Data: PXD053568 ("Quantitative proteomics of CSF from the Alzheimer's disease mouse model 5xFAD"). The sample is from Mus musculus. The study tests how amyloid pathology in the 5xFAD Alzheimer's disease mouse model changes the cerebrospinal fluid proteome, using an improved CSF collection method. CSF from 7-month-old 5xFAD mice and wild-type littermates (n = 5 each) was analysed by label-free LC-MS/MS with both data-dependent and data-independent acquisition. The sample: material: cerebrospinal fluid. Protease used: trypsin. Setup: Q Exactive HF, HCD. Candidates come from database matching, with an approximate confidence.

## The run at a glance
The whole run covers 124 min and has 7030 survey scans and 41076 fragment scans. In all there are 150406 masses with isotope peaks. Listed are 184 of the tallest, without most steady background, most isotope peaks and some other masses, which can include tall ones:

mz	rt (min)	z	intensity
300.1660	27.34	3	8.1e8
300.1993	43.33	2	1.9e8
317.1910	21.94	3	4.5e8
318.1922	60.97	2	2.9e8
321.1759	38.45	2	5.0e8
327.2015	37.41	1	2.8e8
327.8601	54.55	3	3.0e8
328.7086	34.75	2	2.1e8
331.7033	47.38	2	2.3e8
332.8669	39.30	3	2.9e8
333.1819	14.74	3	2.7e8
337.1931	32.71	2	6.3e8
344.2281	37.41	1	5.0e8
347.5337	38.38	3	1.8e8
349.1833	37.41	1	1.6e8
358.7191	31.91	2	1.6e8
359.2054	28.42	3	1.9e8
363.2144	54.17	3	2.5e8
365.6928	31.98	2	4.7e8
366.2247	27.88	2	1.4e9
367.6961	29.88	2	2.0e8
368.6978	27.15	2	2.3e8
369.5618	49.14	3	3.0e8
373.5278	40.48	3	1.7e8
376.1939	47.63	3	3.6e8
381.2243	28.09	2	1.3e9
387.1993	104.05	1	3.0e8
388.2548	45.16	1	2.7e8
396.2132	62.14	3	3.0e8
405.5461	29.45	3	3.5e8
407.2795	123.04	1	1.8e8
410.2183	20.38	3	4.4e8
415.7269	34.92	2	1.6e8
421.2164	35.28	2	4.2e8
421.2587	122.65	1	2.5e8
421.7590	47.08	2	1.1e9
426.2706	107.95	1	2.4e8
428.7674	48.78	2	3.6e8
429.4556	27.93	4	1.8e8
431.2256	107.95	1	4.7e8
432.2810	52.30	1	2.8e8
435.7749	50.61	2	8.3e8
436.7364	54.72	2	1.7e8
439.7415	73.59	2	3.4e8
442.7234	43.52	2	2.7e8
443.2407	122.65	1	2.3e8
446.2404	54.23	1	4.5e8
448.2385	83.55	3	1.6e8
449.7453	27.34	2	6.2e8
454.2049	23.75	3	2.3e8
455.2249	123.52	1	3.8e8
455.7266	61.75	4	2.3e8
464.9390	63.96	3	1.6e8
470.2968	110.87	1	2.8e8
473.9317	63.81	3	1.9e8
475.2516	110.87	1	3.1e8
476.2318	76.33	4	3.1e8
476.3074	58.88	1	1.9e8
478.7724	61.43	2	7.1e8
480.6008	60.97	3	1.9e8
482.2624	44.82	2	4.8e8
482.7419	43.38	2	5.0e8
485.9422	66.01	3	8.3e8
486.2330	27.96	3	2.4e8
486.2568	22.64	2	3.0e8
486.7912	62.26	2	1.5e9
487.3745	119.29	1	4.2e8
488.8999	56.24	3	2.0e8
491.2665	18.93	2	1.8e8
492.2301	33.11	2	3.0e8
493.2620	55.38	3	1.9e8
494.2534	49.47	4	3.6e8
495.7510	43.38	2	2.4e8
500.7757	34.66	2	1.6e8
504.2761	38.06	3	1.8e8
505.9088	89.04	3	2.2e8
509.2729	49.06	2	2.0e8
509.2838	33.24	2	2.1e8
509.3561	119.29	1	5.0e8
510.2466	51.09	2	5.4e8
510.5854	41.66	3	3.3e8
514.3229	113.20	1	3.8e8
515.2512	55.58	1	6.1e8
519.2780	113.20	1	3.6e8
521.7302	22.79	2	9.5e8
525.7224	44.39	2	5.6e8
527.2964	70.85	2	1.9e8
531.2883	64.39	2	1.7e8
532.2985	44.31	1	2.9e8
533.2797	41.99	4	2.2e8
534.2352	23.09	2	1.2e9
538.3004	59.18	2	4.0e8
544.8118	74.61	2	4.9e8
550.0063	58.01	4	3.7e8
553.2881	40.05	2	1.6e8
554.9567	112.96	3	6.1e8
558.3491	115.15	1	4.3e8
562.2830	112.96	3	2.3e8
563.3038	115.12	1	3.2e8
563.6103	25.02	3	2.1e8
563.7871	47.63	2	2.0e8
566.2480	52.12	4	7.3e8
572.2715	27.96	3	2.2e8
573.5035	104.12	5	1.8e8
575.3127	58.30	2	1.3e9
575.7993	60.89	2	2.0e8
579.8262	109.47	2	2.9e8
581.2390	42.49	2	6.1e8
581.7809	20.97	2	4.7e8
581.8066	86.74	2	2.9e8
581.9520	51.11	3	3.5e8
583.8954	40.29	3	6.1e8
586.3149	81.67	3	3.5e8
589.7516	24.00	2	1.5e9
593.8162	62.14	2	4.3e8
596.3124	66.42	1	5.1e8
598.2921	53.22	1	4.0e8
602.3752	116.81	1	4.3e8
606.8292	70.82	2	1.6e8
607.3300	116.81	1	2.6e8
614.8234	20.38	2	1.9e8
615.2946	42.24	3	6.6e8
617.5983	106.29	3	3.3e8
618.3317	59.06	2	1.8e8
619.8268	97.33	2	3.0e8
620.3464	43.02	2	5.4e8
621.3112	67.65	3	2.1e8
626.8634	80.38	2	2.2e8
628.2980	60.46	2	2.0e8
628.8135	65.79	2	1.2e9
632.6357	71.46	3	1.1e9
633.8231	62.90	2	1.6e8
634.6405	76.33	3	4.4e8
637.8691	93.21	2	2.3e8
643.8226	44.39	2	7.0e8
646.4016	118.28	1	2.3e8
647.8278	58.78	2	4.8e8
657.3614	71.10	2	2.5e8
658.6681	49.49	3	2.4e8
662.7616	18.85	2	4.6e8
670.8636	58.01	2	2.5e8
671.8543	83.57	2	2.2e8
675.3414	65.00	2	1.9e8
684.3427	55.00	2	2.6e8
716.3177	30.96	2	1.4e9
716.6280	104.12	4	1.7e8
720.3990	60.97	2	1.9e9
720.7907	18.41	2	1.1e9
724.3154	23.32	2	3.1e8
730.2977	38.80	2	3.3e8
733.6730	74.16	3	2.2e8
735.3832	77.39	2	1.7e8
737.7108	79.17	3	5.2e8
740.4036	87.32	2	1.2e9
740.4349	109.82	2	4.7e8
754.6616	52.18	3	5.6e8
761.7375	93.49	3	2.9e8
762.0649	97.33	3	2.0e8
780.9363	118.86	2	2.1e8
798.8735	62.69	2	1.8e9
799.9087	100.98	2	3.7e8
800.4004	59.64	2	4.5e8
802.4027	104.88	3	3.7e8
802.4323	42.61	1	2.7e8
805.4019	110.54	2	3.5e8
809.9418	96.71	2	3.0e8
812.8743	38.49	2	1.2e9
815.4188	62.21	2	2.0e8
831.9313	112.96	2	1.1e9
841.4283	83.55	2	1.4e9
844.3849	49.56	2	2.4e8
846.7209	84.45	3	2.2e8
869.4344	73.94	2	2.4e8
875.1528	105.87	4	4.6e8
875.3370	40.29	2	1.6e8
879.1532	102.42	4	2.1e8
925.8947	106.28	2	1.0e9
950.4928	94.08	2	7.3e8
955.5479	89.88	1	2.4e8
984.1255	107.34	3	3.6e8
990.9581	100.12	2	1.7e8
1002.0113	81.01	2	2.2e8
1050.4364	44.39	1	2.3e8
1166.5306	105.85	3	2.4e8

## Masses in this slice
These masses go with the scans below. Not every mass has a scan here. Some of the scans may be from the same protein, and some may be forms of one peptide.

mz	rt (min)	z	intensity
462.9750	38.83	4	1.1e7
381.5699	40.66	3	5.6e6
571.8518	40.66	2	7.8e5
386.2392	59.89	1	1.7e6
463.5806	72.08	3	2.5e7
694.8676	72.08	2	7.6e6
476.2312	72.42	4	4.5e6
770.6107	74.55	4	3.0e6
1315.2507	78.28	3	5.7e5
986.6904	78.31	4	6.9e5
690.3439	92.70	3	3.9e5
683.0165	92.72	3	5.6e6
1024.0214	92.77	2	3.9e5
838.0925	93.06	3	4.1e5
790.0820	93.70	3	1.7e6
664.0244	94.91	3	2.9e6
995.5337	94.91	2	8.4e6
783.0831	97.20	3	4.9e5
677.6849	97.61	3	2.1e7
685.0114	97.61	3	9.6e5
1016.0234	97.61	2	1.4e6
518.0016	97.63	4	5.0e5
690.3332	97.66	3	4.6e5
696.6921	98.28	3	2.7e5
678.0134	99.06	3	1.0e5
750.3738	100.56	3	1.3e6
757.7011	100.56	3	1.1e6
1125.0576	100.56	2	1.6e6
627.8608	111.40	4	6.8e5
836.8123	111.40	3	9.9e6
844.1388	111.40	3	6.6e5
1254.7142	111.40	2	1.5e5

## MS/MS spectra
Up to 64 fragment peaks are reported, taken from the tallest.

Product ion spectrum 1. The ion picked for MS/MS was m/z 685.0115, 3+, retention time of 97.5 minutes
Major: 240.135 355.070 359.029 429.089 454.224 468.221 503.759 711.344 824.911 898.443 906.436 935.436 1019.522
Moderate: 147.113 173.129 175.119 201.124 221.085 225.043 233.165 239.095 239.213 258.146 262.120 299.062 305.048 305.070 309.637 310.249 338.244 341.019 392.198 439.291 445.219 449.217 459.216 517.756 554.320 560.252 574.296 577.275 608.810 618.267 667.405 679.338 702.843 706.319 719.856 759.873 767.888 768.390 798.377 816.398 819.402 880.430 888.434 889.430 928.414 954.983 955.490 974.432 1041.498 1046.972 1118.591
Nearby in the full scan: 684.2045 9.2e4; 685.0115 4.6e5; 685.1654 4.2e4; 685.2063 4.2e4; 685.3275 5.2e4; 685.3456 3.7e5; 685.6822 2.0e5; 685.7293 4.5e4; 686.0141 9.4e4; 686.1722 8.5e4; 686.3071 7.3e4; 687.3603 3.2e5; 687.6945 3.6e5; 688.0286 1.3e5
Sequence: none found

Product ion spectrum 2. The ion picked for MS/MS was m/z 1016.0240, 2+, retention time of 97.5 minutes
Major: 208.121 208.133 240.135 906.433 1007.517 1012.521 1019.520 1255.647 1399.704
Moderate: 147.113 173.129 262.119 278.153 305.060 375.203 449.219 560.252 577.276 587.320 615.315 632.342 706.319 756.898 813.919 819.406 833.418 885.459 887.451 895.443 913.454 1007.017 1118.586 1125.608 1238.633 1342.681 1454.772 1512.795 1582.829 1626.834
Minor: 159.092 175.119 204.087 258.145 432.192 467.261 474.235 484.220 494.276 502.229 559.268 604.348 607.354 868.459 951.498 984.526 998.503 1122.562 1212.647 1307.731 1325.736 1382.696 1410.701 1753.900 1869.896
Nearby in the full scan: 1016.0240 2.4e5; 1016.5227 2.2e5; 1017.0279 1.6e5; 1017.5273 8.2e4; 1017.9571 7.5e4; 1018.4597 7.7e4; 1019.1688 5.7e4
Sequence: GSIFNLGSHVLSLEQGNMK (99%)
Source protein: Pregnancy zone protein (Pzp, Q61838)
Assignments:
y1 +K: 147.113
y2 +M: 278.153
y4 +GN: 449.219
y5 +Q: 577.276
y6 +E: 706.319
y7 +L: 819.406
y8 +S: 906.433
y9 +L: 1019.520
y10 +V: 1118.586
y11 +H: 1255.647
y12 +S: 1342.681
y13 +G: 1399.704
y14 +L: 1512.795
y14^2: 756.898
y15 +N: 1626.834
y15^2: 813.919
y16^2 +F: 887.451
b3 +GSI: 258.145
b6 +FNL: 632.342
b9 +GSH: 913.454
b10 +V: 1012.521
b11 +L: 1125.608
b12 +S: 1212.647
b13 +L: 1325.736
b14 +E: 1454.772
b15 +Q: 1582.829
b17 +GN: 1753.900
y4-17: 432.192
y5-17: 560.252
y11-17: 1238.633
b3-18: 240.135
b5-17: 502.229
b6-17: 615.315
b9-18: 895.443
a6: 604.348
a9: 885.459
a10: 984.526
p-18^2: 1007.017
p-17^2: 1007.517
internal-FN: 262.119
internal-IFN: 375.203

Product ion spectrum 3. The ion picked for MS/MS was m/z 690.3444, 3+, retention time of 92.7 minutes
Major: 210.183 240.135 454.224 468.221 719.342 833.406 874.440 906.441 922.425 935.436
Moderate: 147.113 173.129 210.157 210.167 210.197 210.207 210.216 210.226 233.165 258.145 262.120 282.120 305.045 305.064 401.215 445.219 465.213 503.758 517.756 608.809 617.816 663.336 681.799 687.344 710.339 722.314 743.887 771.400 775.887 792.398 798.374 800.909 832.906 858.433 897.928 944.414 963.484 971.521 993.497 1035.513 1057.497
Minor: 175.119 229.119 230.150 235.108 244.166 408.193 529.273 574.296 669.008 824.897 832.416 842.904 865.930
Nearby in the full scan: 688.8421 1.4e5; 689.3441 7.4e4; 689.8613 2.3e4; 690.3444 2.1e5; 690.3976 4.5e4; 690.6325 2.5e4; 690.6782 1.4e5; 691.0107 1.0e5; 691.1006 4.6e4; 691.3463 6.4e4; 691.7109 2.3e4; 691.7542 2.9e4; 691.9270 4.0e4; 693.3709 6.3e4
Sequence: no reliable match

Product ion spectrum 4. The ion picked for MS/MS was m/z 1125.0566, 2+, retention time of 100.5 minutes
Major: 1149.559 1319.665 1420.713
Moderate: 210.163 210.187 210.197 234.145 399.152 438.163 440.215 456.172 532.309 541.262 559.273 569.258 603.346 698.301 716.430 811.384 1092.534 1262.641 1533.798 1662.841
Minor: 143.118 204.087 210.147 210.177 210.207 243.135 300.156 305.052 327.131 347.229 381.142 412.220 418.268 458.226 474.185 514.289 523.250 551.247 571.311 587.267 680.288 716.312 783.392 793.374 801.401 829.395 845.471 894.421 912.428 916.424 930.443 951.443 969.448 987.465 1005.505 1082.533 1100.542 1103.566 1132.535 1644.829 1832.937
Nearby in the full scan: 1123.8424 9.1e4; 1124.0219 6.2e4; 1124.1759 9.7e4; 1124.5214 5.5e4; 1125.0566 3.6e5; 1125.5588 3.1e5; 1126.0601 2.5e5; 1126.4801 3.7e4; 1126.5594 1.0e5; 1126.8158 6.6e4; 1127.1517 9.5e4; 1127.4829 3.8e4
Sequence: EEGTGIELTGIGSC(cam)EIANALSK (99%)
Source protein: Pregnancy zone protein (Pzp, Q61838)
Assignments:
y2 +SK: 234.145
y3 +L: 347.229
y4 +A: 418.268
y5 +N: 532.309
y6 +A: 603.346
y7 +I: 716.430
y8 +E: 845.471
y9 +C(cam): 1005.505
y10 +S: 1092.534
y11 +G: 1149.559
y12 +I: 1262.641
y13 +G: 1319.665
y14 +T: 1420.713
y15 +L: 1533.798
y16 +E: 1662.841
y18 +GI: 1832.937
b5: 474.185
b6 +I: 587.267
b7 +E: 716.312
b8 +L: 829.395
b9 +T: 930.443
b10 +G: 987.465
b11 +I: 1100.542
y11-17: 1132.535
y16-18: 1644.829
b4-18: 399.152
b5-18: 456.172
b6-18: 569.258
b7-18: 698.301
b8-18: 811.384
b9-18: 912.428
b10-18: 969.448
b11-18: 1082.533
a6: 559.273
a8: 801.401
internal-IE: 243.135
internal-GIE: 300.156

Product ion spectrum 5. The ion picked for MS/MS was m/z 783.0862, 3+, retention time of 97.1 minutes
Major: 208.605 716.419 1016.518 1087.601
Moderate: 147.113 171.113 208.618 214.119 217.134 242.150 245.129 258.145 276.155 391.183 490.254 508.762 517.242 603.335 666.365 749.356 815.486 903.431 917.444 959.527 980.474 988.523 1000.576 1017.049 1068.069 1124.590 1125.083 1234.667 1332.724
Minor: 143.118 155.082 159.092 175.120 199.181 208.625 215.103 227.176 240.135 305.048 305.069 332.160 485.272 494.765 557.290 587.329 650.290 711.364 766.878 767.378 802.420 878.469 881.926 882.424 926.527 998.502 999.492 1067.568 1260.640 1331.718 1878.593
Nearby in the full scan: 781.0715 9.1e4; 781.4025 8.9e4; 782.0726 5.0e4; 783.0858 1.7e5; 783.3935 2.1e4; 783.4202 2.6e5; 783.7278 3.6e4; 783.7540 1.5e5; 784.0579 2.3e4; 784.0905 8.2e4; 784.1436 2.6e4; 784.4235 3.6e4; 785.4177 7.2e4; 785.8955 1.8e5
Sequence: VNTN(deam)YRPGLPFSGQVLLVDEK (98%)
Source protein: Pregnancy zone protein (Pzp, Q61838)
Assignments:
y1 +K: 147.113
y2 +E: 276.155
y3 +D: 391.183
y4 +V: 490.254
y5 +L: 603.335
y6 +L: 716.419
y7 +V: 815.486
y9 +GQ: 1000.576
y10 +S: 1087.601
y11 +F: 1234.667
y12 +P: 1331.718
y12^2: 666.365
y17^2: 959.527
y18^2 +N(deam): 1017.049
y19^2 +T: 1067.568
y20^2 +N: 1124.590
b2 +VN: 214.119
b6: 749.356
b8 +PG: 903.431
b9 +L: 1016.518
b9^2: 508.762
b10^2 +P: 557.290
b11 +F: 1260.640
b14^2 +SGQ: 766.878
y2-18: 258.145
y8-17: 926.527
b9-18: 998.502
b9-17: 999.492
a9: 988.523
internal-GL-28: 143.118
internal-PG: 155.082
internal-GL: 171.113
internal-LL-28: 199.181
internal-VD: 215.103
internal-PF-28: 217.134
internal-LL: 227.176
internal-PF: 245.129
internal-PFS: 332.160
internal-PFSGQ: 517.242
b14^2 isotope: 767.378
y19^2 isotope: 1068.069
y20^2 isotope: 1125.083
y12 isotope: 1332.724

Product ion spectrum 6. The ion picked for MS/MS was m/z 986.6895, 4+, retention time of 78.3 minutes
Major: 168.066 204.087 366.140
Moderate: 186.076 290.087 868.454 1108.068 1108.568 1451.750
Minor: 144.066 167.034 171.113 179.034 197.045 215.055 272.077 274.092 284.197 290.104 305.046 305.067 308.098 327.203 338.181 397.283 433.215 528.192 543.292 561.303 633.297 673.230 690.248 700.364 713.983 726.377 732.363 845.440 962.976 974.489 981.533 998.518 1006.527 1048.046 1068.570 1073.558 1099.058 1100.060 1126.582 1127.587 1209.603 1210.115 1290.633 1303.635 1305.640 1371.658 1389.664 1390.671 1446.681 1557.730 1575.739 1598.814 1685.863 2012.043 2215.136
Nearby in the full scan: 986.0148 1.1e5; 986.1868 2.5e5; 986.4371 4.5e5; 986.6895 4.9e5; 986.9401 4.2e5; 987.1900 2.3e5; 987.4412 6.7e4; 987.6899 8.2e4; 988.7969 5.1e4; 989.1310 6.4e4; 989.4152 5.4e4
Sequence: VN(HexNAc4Hex5NeuGc1)LSFPSAQSLPASDTHLK as its M+2 isotope (90%)
Source protein: Pregnancy zone protein (Pzp, Q61838)
Assignments:
y6: 700.364
y8 +PA: 868.454
y9 +L: 981.533
y10 +S: 1068.570
y14: 1451.750
y14^2: 726.377
y15 +F: 1598.814
y16 +S: 1685.863
b3 +VNL: 327.203
b5 +SF: 561.303
b5-18: 543.292
b11-18: 1126.582
b11-17: 1127.587
HexNAc fragment: 144.066
HexNAc-2H2O: 168.066
HexNAc-H2O: 186.076
HexNAc: 204.087
NeuGc-H2O: 290.087
NeuGc: 308.098
HexHexNAc: 366.140
Hex2HexNAc: 528.192
Y0^2: 1006.527
Y1^2: 1108.068
Y2^2: 1209.603
Y3^2: 1290.633
Y4^2: 1371.658
Y0: 2012.043
Y1: 2215.136
Y1^2 isotope: 1108.568
Y2^2 isotope: 1210.115

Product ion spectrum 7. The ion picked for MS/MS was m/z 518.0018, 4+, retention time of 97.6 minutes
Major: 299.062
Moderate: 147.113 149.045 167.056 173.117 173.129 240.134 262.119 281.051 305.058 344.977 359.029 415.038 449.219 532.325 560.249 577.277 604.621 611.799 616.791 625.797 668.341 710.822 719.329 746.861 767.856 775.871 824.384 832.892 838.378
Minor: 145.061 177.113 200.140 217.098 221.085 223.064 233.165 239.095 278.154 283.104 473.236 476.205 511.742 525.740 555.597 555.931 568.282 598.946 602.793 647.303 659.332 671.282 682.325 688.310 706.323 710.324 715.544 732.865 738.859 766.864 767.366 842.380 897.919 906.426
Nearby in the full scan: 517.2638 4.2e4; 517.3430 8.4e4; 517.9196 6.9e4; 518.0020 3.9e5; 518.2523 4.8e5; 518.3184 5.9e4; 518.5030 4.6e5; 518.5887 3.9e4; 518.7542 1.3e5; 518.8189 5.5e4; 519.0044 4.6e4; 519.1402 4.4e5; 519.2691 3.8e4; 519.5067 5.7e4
Sequence: none found

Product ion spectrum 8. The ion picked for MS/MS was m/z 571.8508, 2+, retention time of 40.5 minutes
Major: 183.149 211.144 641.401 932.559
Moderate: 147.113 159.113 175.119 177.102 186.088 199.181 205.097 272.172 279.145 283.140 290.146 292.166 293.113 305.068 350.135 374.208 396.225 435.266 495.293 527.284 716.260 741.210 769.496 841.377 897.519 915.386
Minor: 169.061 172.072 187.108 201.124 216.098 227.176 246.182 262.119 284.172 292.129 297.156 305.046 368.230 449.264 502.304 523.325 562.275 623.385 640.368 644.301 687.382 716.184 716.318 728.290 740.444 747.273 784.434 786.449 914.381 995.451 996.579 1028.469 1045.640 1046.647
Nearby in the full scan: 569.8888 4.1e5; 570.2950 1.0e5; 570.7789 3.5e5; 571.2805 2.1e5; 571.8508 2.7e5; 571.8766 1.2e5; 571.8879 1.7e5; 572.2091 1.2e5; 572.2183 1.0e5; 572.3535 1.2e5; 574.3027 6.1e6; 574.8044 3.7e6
Sequence: PIYKPGQIVK (99%)
Source protein: Pregnancy zone protein (Pzp, Q61838)
Assignments:
y1 +K: 147.113
y2 +V: 246.182
y6: 641.401
y7 +K: 769.496
y8 +Y: 932.559
y9 +I: 1045.640
y9^2: 523.325
b2 +PI: 211.144
b3 +Y: 374.208
b4 +K: 502.304
b7 +PGQ: 784.434
b8 +I: 897.519
b8^2: 449.264
a2: 183.149
internal-GQ: 186.088
internal-PGQ: 283.140
internal-YK: 292.166
internal-PGQI: 396.225
internal-PGQIV: 495.293
y9 isotope: 1046.647

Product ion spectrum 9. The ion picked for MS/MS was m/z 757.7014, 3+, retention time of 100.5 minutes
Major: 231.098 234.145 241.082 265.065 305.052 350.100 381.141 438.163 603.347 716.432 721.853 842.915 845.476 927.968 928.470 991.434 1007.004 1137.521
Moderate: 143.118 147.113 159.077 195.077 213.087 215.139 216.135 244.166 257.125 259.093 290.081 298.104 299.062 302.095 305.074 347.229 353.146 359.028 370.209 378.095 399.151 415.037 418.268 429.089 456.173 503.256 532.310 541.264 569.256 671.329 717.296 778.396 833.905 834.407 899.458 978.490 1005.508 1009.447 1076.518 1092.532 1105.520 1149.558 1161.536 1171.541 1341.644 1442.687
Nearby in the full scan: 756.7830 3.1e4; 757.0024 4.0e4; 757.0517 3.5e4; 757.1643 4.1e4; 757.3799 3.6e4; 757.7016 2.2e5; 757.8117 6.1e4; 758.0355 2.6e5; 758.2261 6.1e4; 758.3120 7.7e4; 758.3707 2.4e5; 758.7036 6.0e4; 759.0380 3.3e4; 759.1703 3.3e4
Sequence: unassigned

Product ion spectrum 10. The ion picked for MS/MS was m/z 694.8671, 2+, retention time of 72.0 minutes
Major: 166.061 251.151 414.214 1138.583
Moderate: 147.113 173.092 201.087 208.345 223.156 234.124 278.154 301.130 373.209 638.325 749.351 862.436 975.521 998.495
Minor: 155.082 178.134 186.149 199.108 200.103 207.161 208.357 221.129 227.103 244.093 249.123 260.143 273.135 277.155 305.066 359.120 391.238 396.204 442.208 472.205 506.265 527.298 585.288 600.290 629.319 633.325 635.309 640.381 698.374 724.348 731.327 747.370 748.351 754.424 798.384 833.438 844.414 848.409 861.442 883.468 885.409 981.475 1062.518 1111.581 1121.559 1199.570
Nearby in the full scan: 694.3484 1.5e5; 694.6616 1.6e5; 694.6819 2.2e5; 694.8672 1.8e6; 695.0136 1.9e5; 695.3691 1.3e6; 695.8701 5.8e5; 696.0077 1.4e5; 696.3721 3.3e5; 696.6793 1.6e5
Sequence: IHYLLNEDIMK (99%)
Source protein: Pregnancy zone protein (Pzp, Q61838)
Assignments:
y1 +K: 147.113
y2 +M: 278.154
y3 +I: 391.238
y4 +D: 506.265
y5 +E: 635.309
y6 +N: 749.351
y7 +L: 862.436
y8 +L: 975.521
y9 +Y: 1138.583
y10^2 +H: 638.325
b2 +IH: 251.151
b3 +Y: 414.214
b4 +L: 527.298
b5 +L: 640.381
b6 +N: 754.424
b7 +E: 883.468
b8 +D: 998.495
b9 +I: 1111.581
y2-18: 260.143
y9-17: 1121.559
y10-18^2: 629.319
b3-18: 396.204
b8-17: 981.475
a2: 223.156
internal-NE: 244.093
internal-HY-28: 273.135
internal-YL: 277.155
internal-HY: 301.130
internal-NED: 359.120
internal-LNED: 472.205

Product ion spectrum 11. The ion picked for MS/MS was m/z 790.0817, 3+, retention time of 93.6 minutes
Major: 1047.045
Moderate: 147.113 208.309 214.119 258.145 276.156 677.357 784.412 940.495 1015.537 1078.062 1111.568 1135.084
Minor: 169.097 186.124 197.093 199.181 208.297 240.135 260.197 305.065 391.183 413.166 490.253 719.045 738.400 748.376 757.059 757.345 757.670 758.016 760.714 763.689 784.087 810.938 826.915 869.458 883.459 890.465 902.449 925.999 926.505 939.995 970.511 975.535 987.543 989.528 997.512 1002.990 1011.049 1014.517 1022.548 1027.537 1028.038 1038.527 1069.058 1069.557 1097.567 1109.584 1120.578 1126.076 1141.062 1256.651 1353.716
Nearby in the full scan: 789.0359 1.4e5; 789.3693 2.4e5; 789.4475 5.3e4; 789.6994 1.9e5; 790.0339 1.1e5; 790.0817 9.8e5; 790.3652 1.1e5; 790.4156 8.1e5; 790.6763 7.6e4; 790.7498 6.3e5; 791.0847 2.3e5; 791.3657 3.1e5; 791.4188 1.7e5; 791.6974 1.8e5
Sequence: no reliable match

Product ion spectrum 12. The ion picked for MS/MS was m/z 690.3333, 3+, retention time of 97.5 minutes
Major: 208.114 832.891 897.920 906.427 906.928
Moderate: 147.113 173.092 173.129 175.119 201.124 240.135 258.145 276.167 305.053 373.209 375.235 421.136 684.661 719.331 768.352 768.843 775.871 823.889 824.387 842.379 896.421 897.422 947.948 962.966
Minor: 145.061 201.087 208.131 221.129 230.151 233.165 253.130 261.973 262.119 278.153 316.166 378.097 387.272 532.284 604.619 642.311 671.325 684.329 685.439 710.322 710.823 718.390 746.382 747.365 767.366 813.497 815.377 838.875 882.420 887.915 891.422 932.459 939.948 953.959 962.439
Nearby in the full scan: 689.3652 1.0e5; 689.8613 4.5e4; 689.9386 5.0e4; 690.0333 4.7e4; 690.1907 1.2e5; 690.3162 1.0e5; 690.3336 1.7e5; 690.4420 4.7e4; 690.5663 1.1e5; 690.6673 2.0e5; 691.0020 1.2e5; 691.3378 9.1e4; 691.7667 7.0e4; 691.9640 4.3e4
Sequence: GSIFNLGSHVLSLEQGNMK and a calcium ion in place of two protons (+37.947 Da), position not fixed by the fragments (40%)
Source protein: Pregnancy zone protein (Pzp, Q61838), if the peptide is right
Assignments:
y1 +K: 147.113
y2 +M: 278.153
y13^2: 719.331
y14^2 +L: 775.871
y15^2 +N: 832.891
y16^2 +F: 906.427
y16^3: 604.619
y17^2 +I: 962.966
y17^3: 642.311
y18^3 +S: 671.325
b2 +GS: 145.061
b3 +I: 258.145
b17^2: 896.421
y13-18^2: 710.322
y15-18^2: 823.889
y16-18^2: 897.422
y16-17^2: 897.920
y17-18^2: 953.959
b3-18: 240.135
b17-17^2: 887.915
a3: 230.151
p-18^3: 684.329
p-17^3: 684.661
internal-SI-28: 173.129
internal-SI: 201.124
internal-FN: 262.119
y15-18^2 isotope: 824.387
y16^2 isotope: 906.928

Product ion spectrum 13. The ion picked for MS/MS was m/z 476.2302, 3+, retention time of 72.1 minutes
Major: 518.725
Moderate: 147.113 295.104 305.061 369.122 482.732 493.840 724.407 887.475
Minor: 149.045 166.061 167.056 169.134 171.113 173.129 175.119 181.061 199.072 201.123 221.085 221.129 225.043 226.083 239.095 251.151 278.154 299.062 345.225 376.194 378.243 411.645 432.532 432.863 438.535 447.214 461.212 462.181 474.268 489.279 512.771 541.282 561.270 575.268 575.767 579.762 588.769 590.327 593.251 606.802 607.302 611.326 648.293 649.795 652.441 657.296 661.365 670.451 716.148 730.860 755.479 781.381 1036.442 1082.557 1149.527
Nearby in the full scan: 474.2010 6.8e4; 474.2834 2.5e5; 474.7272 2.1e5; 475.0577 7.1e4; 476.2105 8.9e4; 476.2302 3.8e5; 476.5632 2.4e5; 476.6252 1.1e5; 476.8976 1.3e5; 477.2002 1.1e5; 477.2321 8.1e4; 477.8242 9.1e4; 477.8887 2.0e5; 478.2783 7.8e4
Compared with scan 10, this peptide measures about 37.95 Da heavier. Recurring here: that scan's b2, y1 and y2. Shifted by that mass, divided by the ion's charge: that scan's b8 to 1036.442, b9 to 1149.527, y10^2 to 657.296.
Sequence: IHYLLNEDIMK + a calcium ion in place of two protons (+37.947 Da) (site open) (90%)
Source protein: Pregnancy zone protein (Pzp, Q61838)
Assignments:
y1 +K: 147.113
y2 +M: 278.154
y9^2: 588.769
y10^2 +H: 657.296
y10^3: 438.535
b2 +IH: 251.151
b7^2: 461.212
b8 +D: 1036.442
b8^2: 518.725
b9 +I: 1149.527
b9^2: 575.268
y9-18^2: 579.762
y10-18^2: 648.293
b9^2 isotope: 575.767

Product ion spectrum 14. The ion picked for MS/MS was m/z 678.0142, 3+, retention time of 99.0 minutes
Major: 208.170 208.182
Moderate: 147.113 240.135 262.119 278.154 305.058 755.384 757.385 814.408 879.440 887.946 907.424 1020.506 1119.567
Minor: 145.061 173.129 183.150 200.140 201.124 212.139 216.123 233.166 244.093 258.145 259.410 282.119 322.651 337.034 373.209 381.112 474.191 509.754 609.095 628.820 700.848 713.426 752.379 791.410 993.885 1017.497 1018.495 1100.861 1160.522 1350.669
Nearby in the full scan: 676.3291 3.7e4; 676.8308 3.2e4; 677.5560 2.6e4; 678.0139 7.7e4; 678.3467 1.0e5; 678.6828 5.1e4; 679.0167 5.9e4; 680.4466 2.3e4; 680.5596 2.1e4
Compared with scan 2, the neutral mass is about 0.99 Da heavier. The peaks in common include scan 2's b3, y1 and y2. Shifted by that mass, divided by the ion's charge: that scan's y8 to 907.424, y9 to 1020.506, y10 to 1119.567, y14^2 to 757.385, y15^2 to 814.408.
Sequence: GSIFNLGSHVLSLEQGN(deam)MK (90%) / GSIFNLGSHVLSLEQ(deam)GNMK (5%)
Source protein: Pregnancy zone protein (Pzp, Q61838)
Assignments for the leading candidate:
y1 +K: 147.113
y2 +M: 278.154
y8: 907.424
y9 +L: 1020.506
y10 +V: 1119.567
y11^2 +H: 628.820
y13^2 +GS: 700.848
y14^2 +L: 757.385
y15^2 +N: 814.408
y16^2 +F: 887.946
b2 +GS: 145.061
b3 +I: 258.145
y16-17^2: 879.440
b3-18: 240.135
internal-GSH: 282.119

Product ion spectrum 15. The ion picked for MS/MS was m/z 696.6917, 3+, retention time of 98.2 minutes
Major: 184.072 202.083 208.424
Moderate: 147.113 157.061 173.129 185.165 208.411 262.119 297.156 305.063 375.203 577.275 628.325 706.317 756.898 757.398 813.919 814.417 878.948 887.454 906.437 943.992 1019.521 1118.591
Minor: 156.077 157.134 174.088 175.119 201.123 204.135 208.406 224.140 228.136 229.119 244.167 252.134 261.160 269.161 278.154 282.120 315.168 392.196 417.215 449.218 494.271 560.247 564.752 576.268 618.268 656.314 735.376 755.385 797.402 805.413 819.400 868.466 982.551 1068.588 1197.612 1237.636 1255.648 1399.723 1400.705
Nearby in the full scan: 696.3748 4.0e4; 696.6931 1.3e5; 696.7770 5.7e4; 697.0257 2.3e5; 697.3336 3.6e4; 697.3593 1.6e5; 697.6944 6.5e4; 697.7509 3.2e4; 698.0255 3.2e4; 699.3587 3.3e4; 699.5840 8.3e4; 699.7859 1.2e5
Relative to scan 2, this peptide measures about 57.02 Da heavier. Shared peaks include that scan's y7, y8, y9, y10, y11, y14^2, y15^2 and y16^2. Moved by the same mass: that scan's b3 to 315.168.
Sequence: (cam)-GSIFNLGSHVLSLEQGNMK (75%)
Source protein: Pregnancy zone protein (Pzp, Q61838), if the peptide is right
Assignments:
y1 +K: 147.113
y2 +M: 278.154
y3 +N: 392.196
y4 +G: 449.218
y5 +Q: 577.275
y6 +E: 706.317
y7 +L: 819.400
y8 +S: 906.437
y9 +L: 1019.521
y10 +V: 1118.591
y11 +H: 1255.648
y11^2: 628.325
y14^2 +LGS: 756.898
y15^2 +N: 813.919
y16^2 +F: 887.454
y17^2 +I: 943.992
b2 +(cam)-GS: 202.083
b3 +I: 315.168
y5-17: 560.247
y11-18: 1237.636
y15-17^2: 805.413
y16-17^2: 878.948
b2-18: 184.072
b3-18: 297.156
a2: 174.088
internal-SI-28: 173.129
internal-SI: 201.123
internal-NL: 228.136
internal-IF: 261.160
internal-FN: 262.119
internal-GSH: 282.120
internal-IFN: 375.203
y14^2 isotope: 757.398
y15^2 isotope: 814.417

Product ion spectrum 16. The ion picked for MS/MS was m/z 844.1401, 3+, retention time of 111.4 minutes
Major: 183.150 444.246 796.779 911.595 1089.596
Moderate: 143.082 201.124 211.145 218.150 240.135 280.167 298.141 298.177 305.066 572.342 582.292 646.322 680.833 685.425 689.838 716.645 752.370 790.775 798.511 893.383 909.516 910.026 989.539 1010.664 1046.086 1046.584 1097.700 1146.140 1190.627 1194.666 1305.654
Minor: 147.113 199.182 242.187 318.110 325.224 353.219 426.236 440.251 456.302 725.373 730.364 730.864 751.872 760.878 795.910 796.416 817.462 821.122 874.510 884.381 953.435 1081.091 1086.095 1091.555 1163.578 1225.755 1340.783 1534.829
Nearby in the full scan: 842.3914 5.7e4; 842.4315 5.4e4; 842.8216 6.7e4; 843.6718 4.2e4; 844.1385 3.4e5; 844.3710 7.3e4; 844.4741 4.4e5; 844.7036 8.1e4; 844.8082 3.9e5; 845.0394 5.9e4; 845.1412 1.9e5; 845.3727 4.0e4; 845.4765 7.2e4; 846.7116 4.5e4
Sequence: none found

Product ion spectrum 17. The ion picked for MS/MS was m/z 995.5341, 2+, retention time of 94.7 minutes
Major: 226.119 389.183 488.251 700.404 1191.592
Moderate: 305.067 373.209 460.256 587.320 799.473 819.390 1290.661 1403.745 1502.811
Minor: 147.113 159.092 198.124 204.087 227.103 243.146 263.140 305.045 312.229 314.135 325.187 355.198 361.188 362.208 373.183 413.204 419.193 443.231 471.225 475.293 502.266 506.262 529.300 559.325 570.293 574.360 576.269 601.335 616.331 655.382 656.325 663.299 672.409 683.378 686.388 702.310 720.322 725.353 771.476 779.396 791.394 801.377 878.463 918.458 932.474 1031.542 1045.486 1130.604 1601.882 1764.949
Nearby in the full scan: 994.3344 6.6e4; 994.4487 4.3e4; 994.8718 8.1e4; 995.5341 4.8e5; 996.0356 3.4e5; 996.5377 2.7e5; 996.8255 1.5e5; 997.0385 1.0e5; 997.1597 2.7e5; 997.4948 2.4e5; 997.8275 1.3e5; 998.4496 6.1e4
Sequence: PQYVVLVPSEVYSGVPEK (99%)
Source protein: Pregnancy zone protein (Pzp, Q61838)
Assignments:
y1 +K: 147.113
y3 +PE: 373.209
y5 +GV: 529.300
y6 +S: 616.331
y7 +Y: 779.396
y8 +V: 878.463
y11 +PSE: 1191.592
y12 +V: 1290.661
y13 +L: 1403.745
y14 +V: 1502.811
y15 +V: 1601.882
y16 +Y: 1764.949
b2 +PQ: 226.119
b3 +Y: 389.183
b4 +V: 488.251
b5 +V: 587.320
b6 +L: 700.404
b7 +V: 799.473
y3-18: 355.198
b4-17: 471.225
b5-17: 570.293
b6-17: 683.378
a2: 198.124
a3: 361.188
a4: 460.256
a5: 559.325
a6: 672.409
a7: 771.476
internal-PE: 227.103
internal-YV: 263.140
internal-VVL: 312.229
internal-PSE: 314.135
internal-YVV: 362.208
internal-VPSE: 413.204
internal-YVVL: 475.293
internal-PSEVY: 576.269
internal-PSEVYS: 663.299

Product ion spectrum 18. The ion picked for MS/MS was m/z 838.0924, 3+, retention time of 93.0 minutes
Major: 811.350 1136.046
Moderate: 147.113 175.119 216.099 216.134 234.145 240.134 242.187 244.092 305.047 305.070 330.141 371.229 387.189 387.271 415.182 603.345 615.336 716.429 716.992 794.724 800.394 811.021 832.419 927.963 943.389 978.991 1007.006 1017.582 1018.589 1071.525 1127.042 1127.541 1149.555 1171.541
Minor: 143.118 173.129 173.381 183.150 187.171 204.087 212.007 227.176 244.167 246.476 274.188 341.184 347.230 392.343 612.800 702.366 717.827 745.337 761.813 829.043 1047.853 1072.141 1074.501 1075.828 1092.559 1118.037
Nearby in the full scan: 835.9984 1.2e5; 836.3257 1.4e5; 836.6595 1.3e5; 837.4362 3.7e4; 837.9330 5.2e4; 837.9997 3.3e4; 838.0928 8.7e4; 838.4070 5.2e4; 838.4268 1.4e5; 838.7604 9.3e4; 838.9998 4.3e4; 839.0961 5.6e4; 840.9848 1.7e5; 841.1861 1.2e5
Sequence: IKEEGTGIELTGIGSC(cam)EIANALSK with a sodium ion in place of a proton (+21.982 Da) (unlocalised) (40%)
Source protein: Pregnancy zone protein (Pzp, Q61838), if the peptide is right
Assignments:
y1 +K: 147.113
y2 +S: 234.145
y3 +L: 347.230
y6 +ANA: 603.345
y7 +I: 716.429
y11: 1149.555
y18^2: 927.963
y20^2 +GT: 1007.006
y21^2 +E: 1071.525
y22^2 +E: 1136.046
y23^3 +K: 800.394
b2 +IK: 242.187
b3 +E: 371.229
b10: 1092.559
y2-18: 216.134
y22-18^2: 1127.042
y22-17^2: 1127.541
p-17^3: 832.419
internal-GTG: 216.099
internal-KEE: 387.189

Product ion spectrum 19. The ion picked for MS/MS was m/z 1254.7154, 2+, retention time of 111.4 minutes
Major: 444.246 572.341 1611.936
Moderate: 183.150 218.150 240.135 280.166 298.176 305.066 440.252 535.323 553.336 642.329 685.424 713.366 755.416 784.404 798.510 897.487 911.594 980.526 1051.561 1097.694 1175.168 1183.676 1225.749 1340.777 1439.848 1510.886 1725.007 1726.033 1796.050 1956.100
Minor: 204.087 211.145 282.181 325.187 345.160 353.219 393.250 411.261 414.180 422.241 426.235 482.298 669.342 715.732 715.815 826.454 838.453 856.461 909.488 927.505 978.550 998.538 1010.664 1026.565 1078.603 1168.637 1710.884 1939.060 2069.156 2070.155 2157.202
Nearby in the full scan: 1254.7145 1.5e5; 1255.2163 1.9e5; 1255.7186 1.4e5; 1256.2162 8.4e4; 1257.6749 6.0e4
Sequence: AAPLSLC(cam)ALTAVDQSVLLLKPEAK (99%)
Source protein: Pregnancy zone protein (Pzp, Q61838)
Assignments:
y2 +AK: 218.150
y4 +PE: 444.246
y5 +K: 572.341
y6 +L: 685.424
y7 +L: 798.510
y8 +L: 911.594
y9 +V: 1010.664
y10 +S: 1097.694
y11 +Q: 1225.749
y12 +D: 1340.777
y13 +V: 1439.848
y14 +A: 1510.886
y15 +T: 1611.936
y16 +L: 1725.007
y17 +A: 1796.050
y18 +C(cam): 1956.100
y18^2: 978.550
y19 +L: 2069.156
y20^2 +S: 1078.603
y22^2 +PL: 1183.676
b3 +AAP: 240.135
b4 +L: 353.219
b5 +S: 440.252
b6 +L: 553.336
b7 +C(cam): 713.366
b8 +A: 784.404
b9 +L: 897.487
b10 +T: 998.538
b12 +AV: 1168.637
y4-18: 426.235
y18-17: 1939.060
y19-17^2: 1026.565
y22-17^2: 1175.168
b5-18: 422.241
b6-18: 535.323
b10-18: 980.526
b11-18: 1051.561
internal-PL-28: 183.150
internal-PL: 211.145
internal-PLS-18: 280.166
internal-APL: 282.181
internal-PLS: 298.176
internal-LC(cam)A: 345.160
internal-PLSL: 411.261
internal-PLSLC(cam)A: 642.329
y19 isotope: 2070.155

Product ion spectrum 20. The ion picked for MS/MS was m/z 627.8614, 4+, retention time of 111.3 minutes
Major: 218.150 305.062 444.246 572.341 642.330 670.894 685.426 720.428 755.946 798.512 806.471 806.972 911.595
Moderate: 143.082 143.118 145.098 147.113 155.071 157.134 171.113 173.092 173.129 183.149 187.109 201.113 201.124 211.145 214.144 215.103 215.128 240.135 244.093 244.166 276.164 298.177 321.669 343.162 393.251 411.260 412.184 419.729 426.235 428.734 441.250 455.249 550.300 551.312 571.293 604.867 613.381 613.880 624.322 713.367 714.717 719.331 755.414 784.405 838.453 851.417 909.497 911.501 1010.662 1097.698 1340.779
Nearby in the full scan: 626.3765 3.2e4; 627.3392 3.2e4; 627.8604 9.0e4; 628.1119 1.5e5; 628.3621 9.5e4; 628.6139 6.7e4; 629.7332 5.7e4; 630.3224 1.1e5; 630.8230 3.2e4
Same neutral mass as scan 19, in a different charge state and at about the same time. Shared peaks include that scan's y4, y5, y6, y7, y8, y9, y10 and y12.
Sequence: AAPLSLC(cam)ALTAVDQSVLLLKPEAK (99%)
Source protein: Pregnancy zone protein (Pzp, Q61838)
Assignments:
y1 +K: 147.113
y2 +A: 218.150
y4 +PE: 444.246
y5 +K: 572.341
y6 +L: 685.426
y7 +L: 798.512
y8 +L: 911.595
y9 +V: 1010.662
y10 +S: 1097.698
y11^2 +Q: 613.381
y12 +D: 1340.779
y12^2: 670.894
y13^2 +V: 720.428
y14^2 +A: 755.946
y15^2 +T: 806.471
b2 +AA: 143.082
b3 +P: 240.135
b7: 713.367
b8 +A: 784.405
y2-17: 201.124
y4-18: 426.235
y11-17^2: 604.867
internal-AV-28: 143.118
internal-TA-28: 145.098
internal-AV: 171.113
internal-TA: 173.092
internal-PL-28: 183.149
internal-SV: 187.109
internal-PL: 211.145
internal-VD: 215.103
internal-DQ: 244.093
internal-PLS: 298.177
internal-VDQ: 343.162
internal-PLSL: 411.260
internal-PLSLC(cam): 571.293
internal-PLSLC(cam)A: 642.330
y11^2 isotope: 613.880
y15^2 isotope: 806.972

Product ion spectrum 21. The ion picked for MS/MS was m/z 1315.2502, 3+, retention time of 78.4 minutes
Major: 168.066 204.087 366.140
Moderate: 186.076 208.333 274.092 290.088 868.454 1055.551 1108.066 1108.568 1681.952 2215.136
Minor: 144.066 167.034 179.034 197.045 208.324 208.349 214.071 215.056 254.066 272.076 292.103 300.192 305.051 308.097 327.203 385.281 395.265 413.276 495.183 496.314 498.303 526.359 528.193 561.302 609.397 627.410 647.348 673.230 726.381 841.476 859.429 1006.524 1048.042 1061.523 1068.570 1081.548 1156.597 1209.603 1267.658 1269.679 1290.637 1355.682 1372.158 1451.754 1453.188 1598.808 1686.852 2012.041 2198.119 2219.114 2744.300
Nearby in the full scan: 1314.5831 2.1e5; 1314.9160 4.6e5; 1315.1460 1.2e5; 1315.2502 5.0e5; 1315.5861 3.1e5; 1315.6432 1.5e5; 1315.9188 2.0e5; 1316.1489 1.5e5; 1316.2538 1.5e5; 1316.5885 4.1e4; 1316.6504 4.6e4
Sequence: VNLSFPSAQSLPASDTHLK plus an N-glycan near 1931 Da; its composition is open, taking the precursor as the M+1 isotope peak (90%)
Source protein: Pregnancy zone protein (Pzp, Q61838)
Assignments:
y4: 498.303
y8: 868.454
y10 +SL: 1068.570
y12 +AQ: 1267.658
y14 +PS: 1451.754
y14^2: 726.381
y15 +F: 1598.808
b3 +VNL: 327.203
b5 +SF: 561.302
HexNAc fragment: 144.066
HexNAc-2H2O: 168.066
HexNAc-H2O: 186.076
HexNAc: 204.087
HexHexNAc: 366.140
Hex2HexNAc: 528.193
Y0^2: 1006.524
Y1^2: 1108.066
Y2^2: 1209.603
Y3^2: 1290.637
Y0: 2012.041
Y1: 2215.136
Y1^2 isotope: 1108.568

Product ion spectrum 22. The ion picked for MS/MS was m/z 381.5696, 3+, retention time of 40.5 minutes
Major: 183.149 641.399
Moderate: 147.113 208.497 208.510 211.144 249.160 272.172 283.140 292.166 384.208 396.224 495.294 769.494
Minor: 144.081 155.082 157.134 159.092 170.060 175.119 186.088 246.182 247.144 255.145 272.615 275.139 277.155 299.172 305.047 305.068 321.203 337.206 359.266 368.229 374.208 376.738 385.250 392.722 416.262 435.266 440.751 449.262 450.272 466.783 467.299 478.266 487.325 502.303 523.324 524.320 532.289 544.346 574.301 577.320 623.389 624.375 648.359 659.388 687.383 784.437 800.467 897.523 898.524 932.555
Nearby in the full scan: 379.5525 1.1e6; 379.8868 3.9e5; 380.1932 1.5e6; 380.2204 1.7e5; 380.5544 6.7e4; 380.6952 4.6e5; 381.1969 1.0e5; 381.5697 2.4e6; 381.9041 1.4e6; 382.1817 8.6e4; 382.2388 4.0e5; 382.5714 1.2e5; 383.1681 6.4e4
Same neutral mass as scan 8, in a different charge state and at about the same time. Recurring here: that scan's b8, b8^2, y1, y2, y6, y7, y8 and y9^2.
Sequence: PIYKPGQIVK (99%)
Source protein: Pregnancy zone protein (Pzp, Q61838)
Assignments:
y1 +K: 147.113
y2 +V: 246.182
y3 +I: 359.266
y4 +Q: 487.325
y5 +G: 544.346
y6 +P: 641.399
y6^2: 321.203
y7 +K: 769.494
y7^2: 385.250
y8 +Y: 932.555
y8^2: 466.783
y9^2 +I: 523.324
b2 +PI: 211.144
b3 +Y: 374.208
b4 +K: 502.303
b7 +PGQ: 784.437
b7^2: 392.722
b8 +I: 897.523
b8^2: 449.262
y6-17: 624.375
y7-17^2: 376.738
b7-17^2: 384.208
b8-17^2: 440.751
a2: 183.149
internal-PG: 155.082
internal-GQ: 186.088
internal-IY-28: 249.160
internal-IY: 277.155
internal-PGQ: 283.140
internal-YK: 292.166
internal-GQI: 299.172
internal-PGQI: 396.224
internal-PGQIV: 495.294

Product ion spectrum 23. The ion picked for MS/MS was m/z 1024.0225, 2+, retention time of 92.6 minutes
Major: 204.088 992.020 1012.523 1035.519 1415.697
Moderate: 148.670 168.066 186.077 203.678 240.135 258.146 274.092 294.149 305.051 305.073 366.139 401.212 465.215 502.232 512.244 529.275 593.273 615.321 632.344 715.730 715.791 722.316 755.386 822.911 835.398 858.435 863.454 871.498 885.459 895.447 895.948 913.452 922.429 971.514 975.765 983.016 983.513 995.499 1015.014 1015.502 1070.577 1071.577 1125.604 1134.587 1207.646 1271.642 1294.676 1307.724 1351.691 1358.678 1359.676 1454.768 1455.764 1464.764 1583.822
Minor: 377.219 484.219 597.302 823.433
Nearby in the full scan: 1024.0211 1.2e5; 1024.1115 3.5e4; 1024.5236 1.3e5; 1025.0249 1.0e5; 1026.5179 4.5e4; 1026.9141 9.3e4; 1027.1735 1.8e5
Against scan 2, the neutral mass is about 16.00 Da heavier. Recurring here: scan 2's b3, b6, b9, b10, b11 and b14. Moved by the same mass: scan 2's y2 to 294.149, y4 to 465.215, y5 to 593.273, y6 to 722.316, y7 to 835.398.
Sequence: GSIFNLGSHVLSLEQGNM(ox)K (99%)
Source protein: Pregnancy zone protein (Pzp, Q61838)
Assignments:
y2 +M(ox)K: 294.149
y4 +GN: 465.215
y5 +Q: 593.273
y6 +E: 722.316
y7 +L: 835.398
y8 +S: 922.429
y9 +L: 1035.519
y10 +V: 1134.587
y11 +H: 1271.642
y12 +S: 1358.678
y13 +G: 1415.697
y16^2 +FNL: 895.447
y18^2 +SI: 995.499
b3 +GSI: 258.146
b6 +FNL: 632.344
b9 +GSH: 913.452
b10 +V: 1012.523
b11 +L: 1125.604
b14 +SLE: 1454.768
y5-64: 529.275
y8-64: 858.435
y9-64: 971.514
y11-64: 1207.646
y12-64: 1294.676
y13-64: 1351.691
y16-64^2: 863.454
b3-18: 240.135
b5-17: 502.232
b6-17: 615.321
b13-18: 1307.724
a9: 885.459
p-64^2: 992.020
p-18^2: 1015.014
p-17^2: 1015.502
y16^2 isotope: 895.948
y12 isotope: 1359.676
b14 isotope: 1455.764

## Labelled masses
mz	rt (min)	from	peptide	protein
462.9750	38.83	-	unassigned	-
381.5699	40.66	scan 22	PIYKPGQIVK	Pzp
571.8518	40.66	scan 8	PIYKPGQIVK	Pzp
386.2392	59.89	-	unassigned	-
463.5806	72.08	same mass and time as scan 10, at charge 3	IHYLLNEDIMK	Pzp
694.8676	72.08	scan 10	IHYLLNEDIMK	Pzp
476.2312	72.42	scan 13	IHYLLNEDIMK and a calcium ion in place of two protons (+37.947 Da), position not fixed by the fragments	Pzp
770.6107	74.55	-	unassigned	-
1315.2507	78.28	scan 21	VNLSFPSAQSLPASDTHLK plus an N-glycan near 1931 Da; its composition is open, taking the precursor as the M+1 isotope peak	Pzp
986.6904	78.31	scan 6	VN(HexNAc4Hex5NeuGc1)LSFPSAQSLPASDTHLK as its M+2 isotope	Pzp
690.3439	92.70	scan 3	unassigned	-
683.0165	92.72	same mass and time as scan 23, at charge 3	GSIFNLGSHVLSLEQGNM(ox)K	Pzp
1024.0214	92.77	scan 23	GSIFNLGSHVLSLEQGNM(ox)K	Pzp
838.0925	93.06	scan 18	IKEEGTGIELTGIGSC(cam)EIANALSK with a sodium ion in place of a proton (+21.982 Da); the site is not settled (only a guess)	Pzp, if the peptide is right
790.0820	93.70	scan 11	unassigned	-
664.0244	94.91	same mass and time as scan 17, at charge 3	PQYVVLVPSEVYSGVPEK	Pzp
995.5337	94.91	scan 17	PQYVVLVPSEVYSGVPEK	Pzp
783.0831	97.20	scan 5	VNTN(deam)YRPGLPFSGQVLLVDEK	Pzp
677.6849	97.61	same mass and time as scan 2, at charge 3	GSIFNLGSHVLSLEQGNMK	Pzp
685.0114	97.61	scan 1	unassigned	-
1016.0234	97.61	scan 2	GSIFNLGSHVLSLEQGNMK	Pzp
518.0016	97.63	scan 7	unassigned	-
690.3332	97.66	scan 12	GSIFNLGSHVLSLEQGNMK + a calcium ion in place of two protons (+37.947 Da) (site open) (only a guess)	Pzp, if the peptide is right
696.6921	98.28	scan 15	(cam)-GSIFNLGSHVLSLEQGNMK (uncertain)	Pzp, if the peptide is right
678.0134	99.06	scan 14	GSIFNLGSHVLSLEQGN(deam)MK (site uncertain)	Pzp
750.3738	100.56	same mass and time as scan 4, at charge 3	EEGTGIELTGIGSC(cam)EIANALSK	Pzp
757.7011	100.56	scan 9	unassigned	-
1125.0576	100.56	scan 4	EEGTGIELTGIGSC(cam)EIANALSK	Pzp
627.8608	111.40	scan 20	AAPLSLC(cam)ALTAVDQSVLLLKPEAK	Pzp
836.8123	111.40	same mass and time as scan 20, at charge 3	AAPLSLC(cam)ALTAVDQSVLLLKPEAK	Pzp
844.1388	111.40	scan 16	unassigned	-
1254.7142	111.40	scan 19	AAPLSLC(cam)ALTAVDQSVLLLKPEAK	Pzp

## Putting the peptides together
- Scans 2, 4, 5, 6, 8, 10, 13, 14, 17, 19, 20, 21, 22 and 23: 8 peptides of Pregnancy zone protein (Pzp, Q61838). These scans cover residues 29-46, 134-143, 327-348, 354-374, 477-487, 502-520, 567-585 and 588-611 of its 1495 residues. Scans 12, 15 and 18 may belong here too.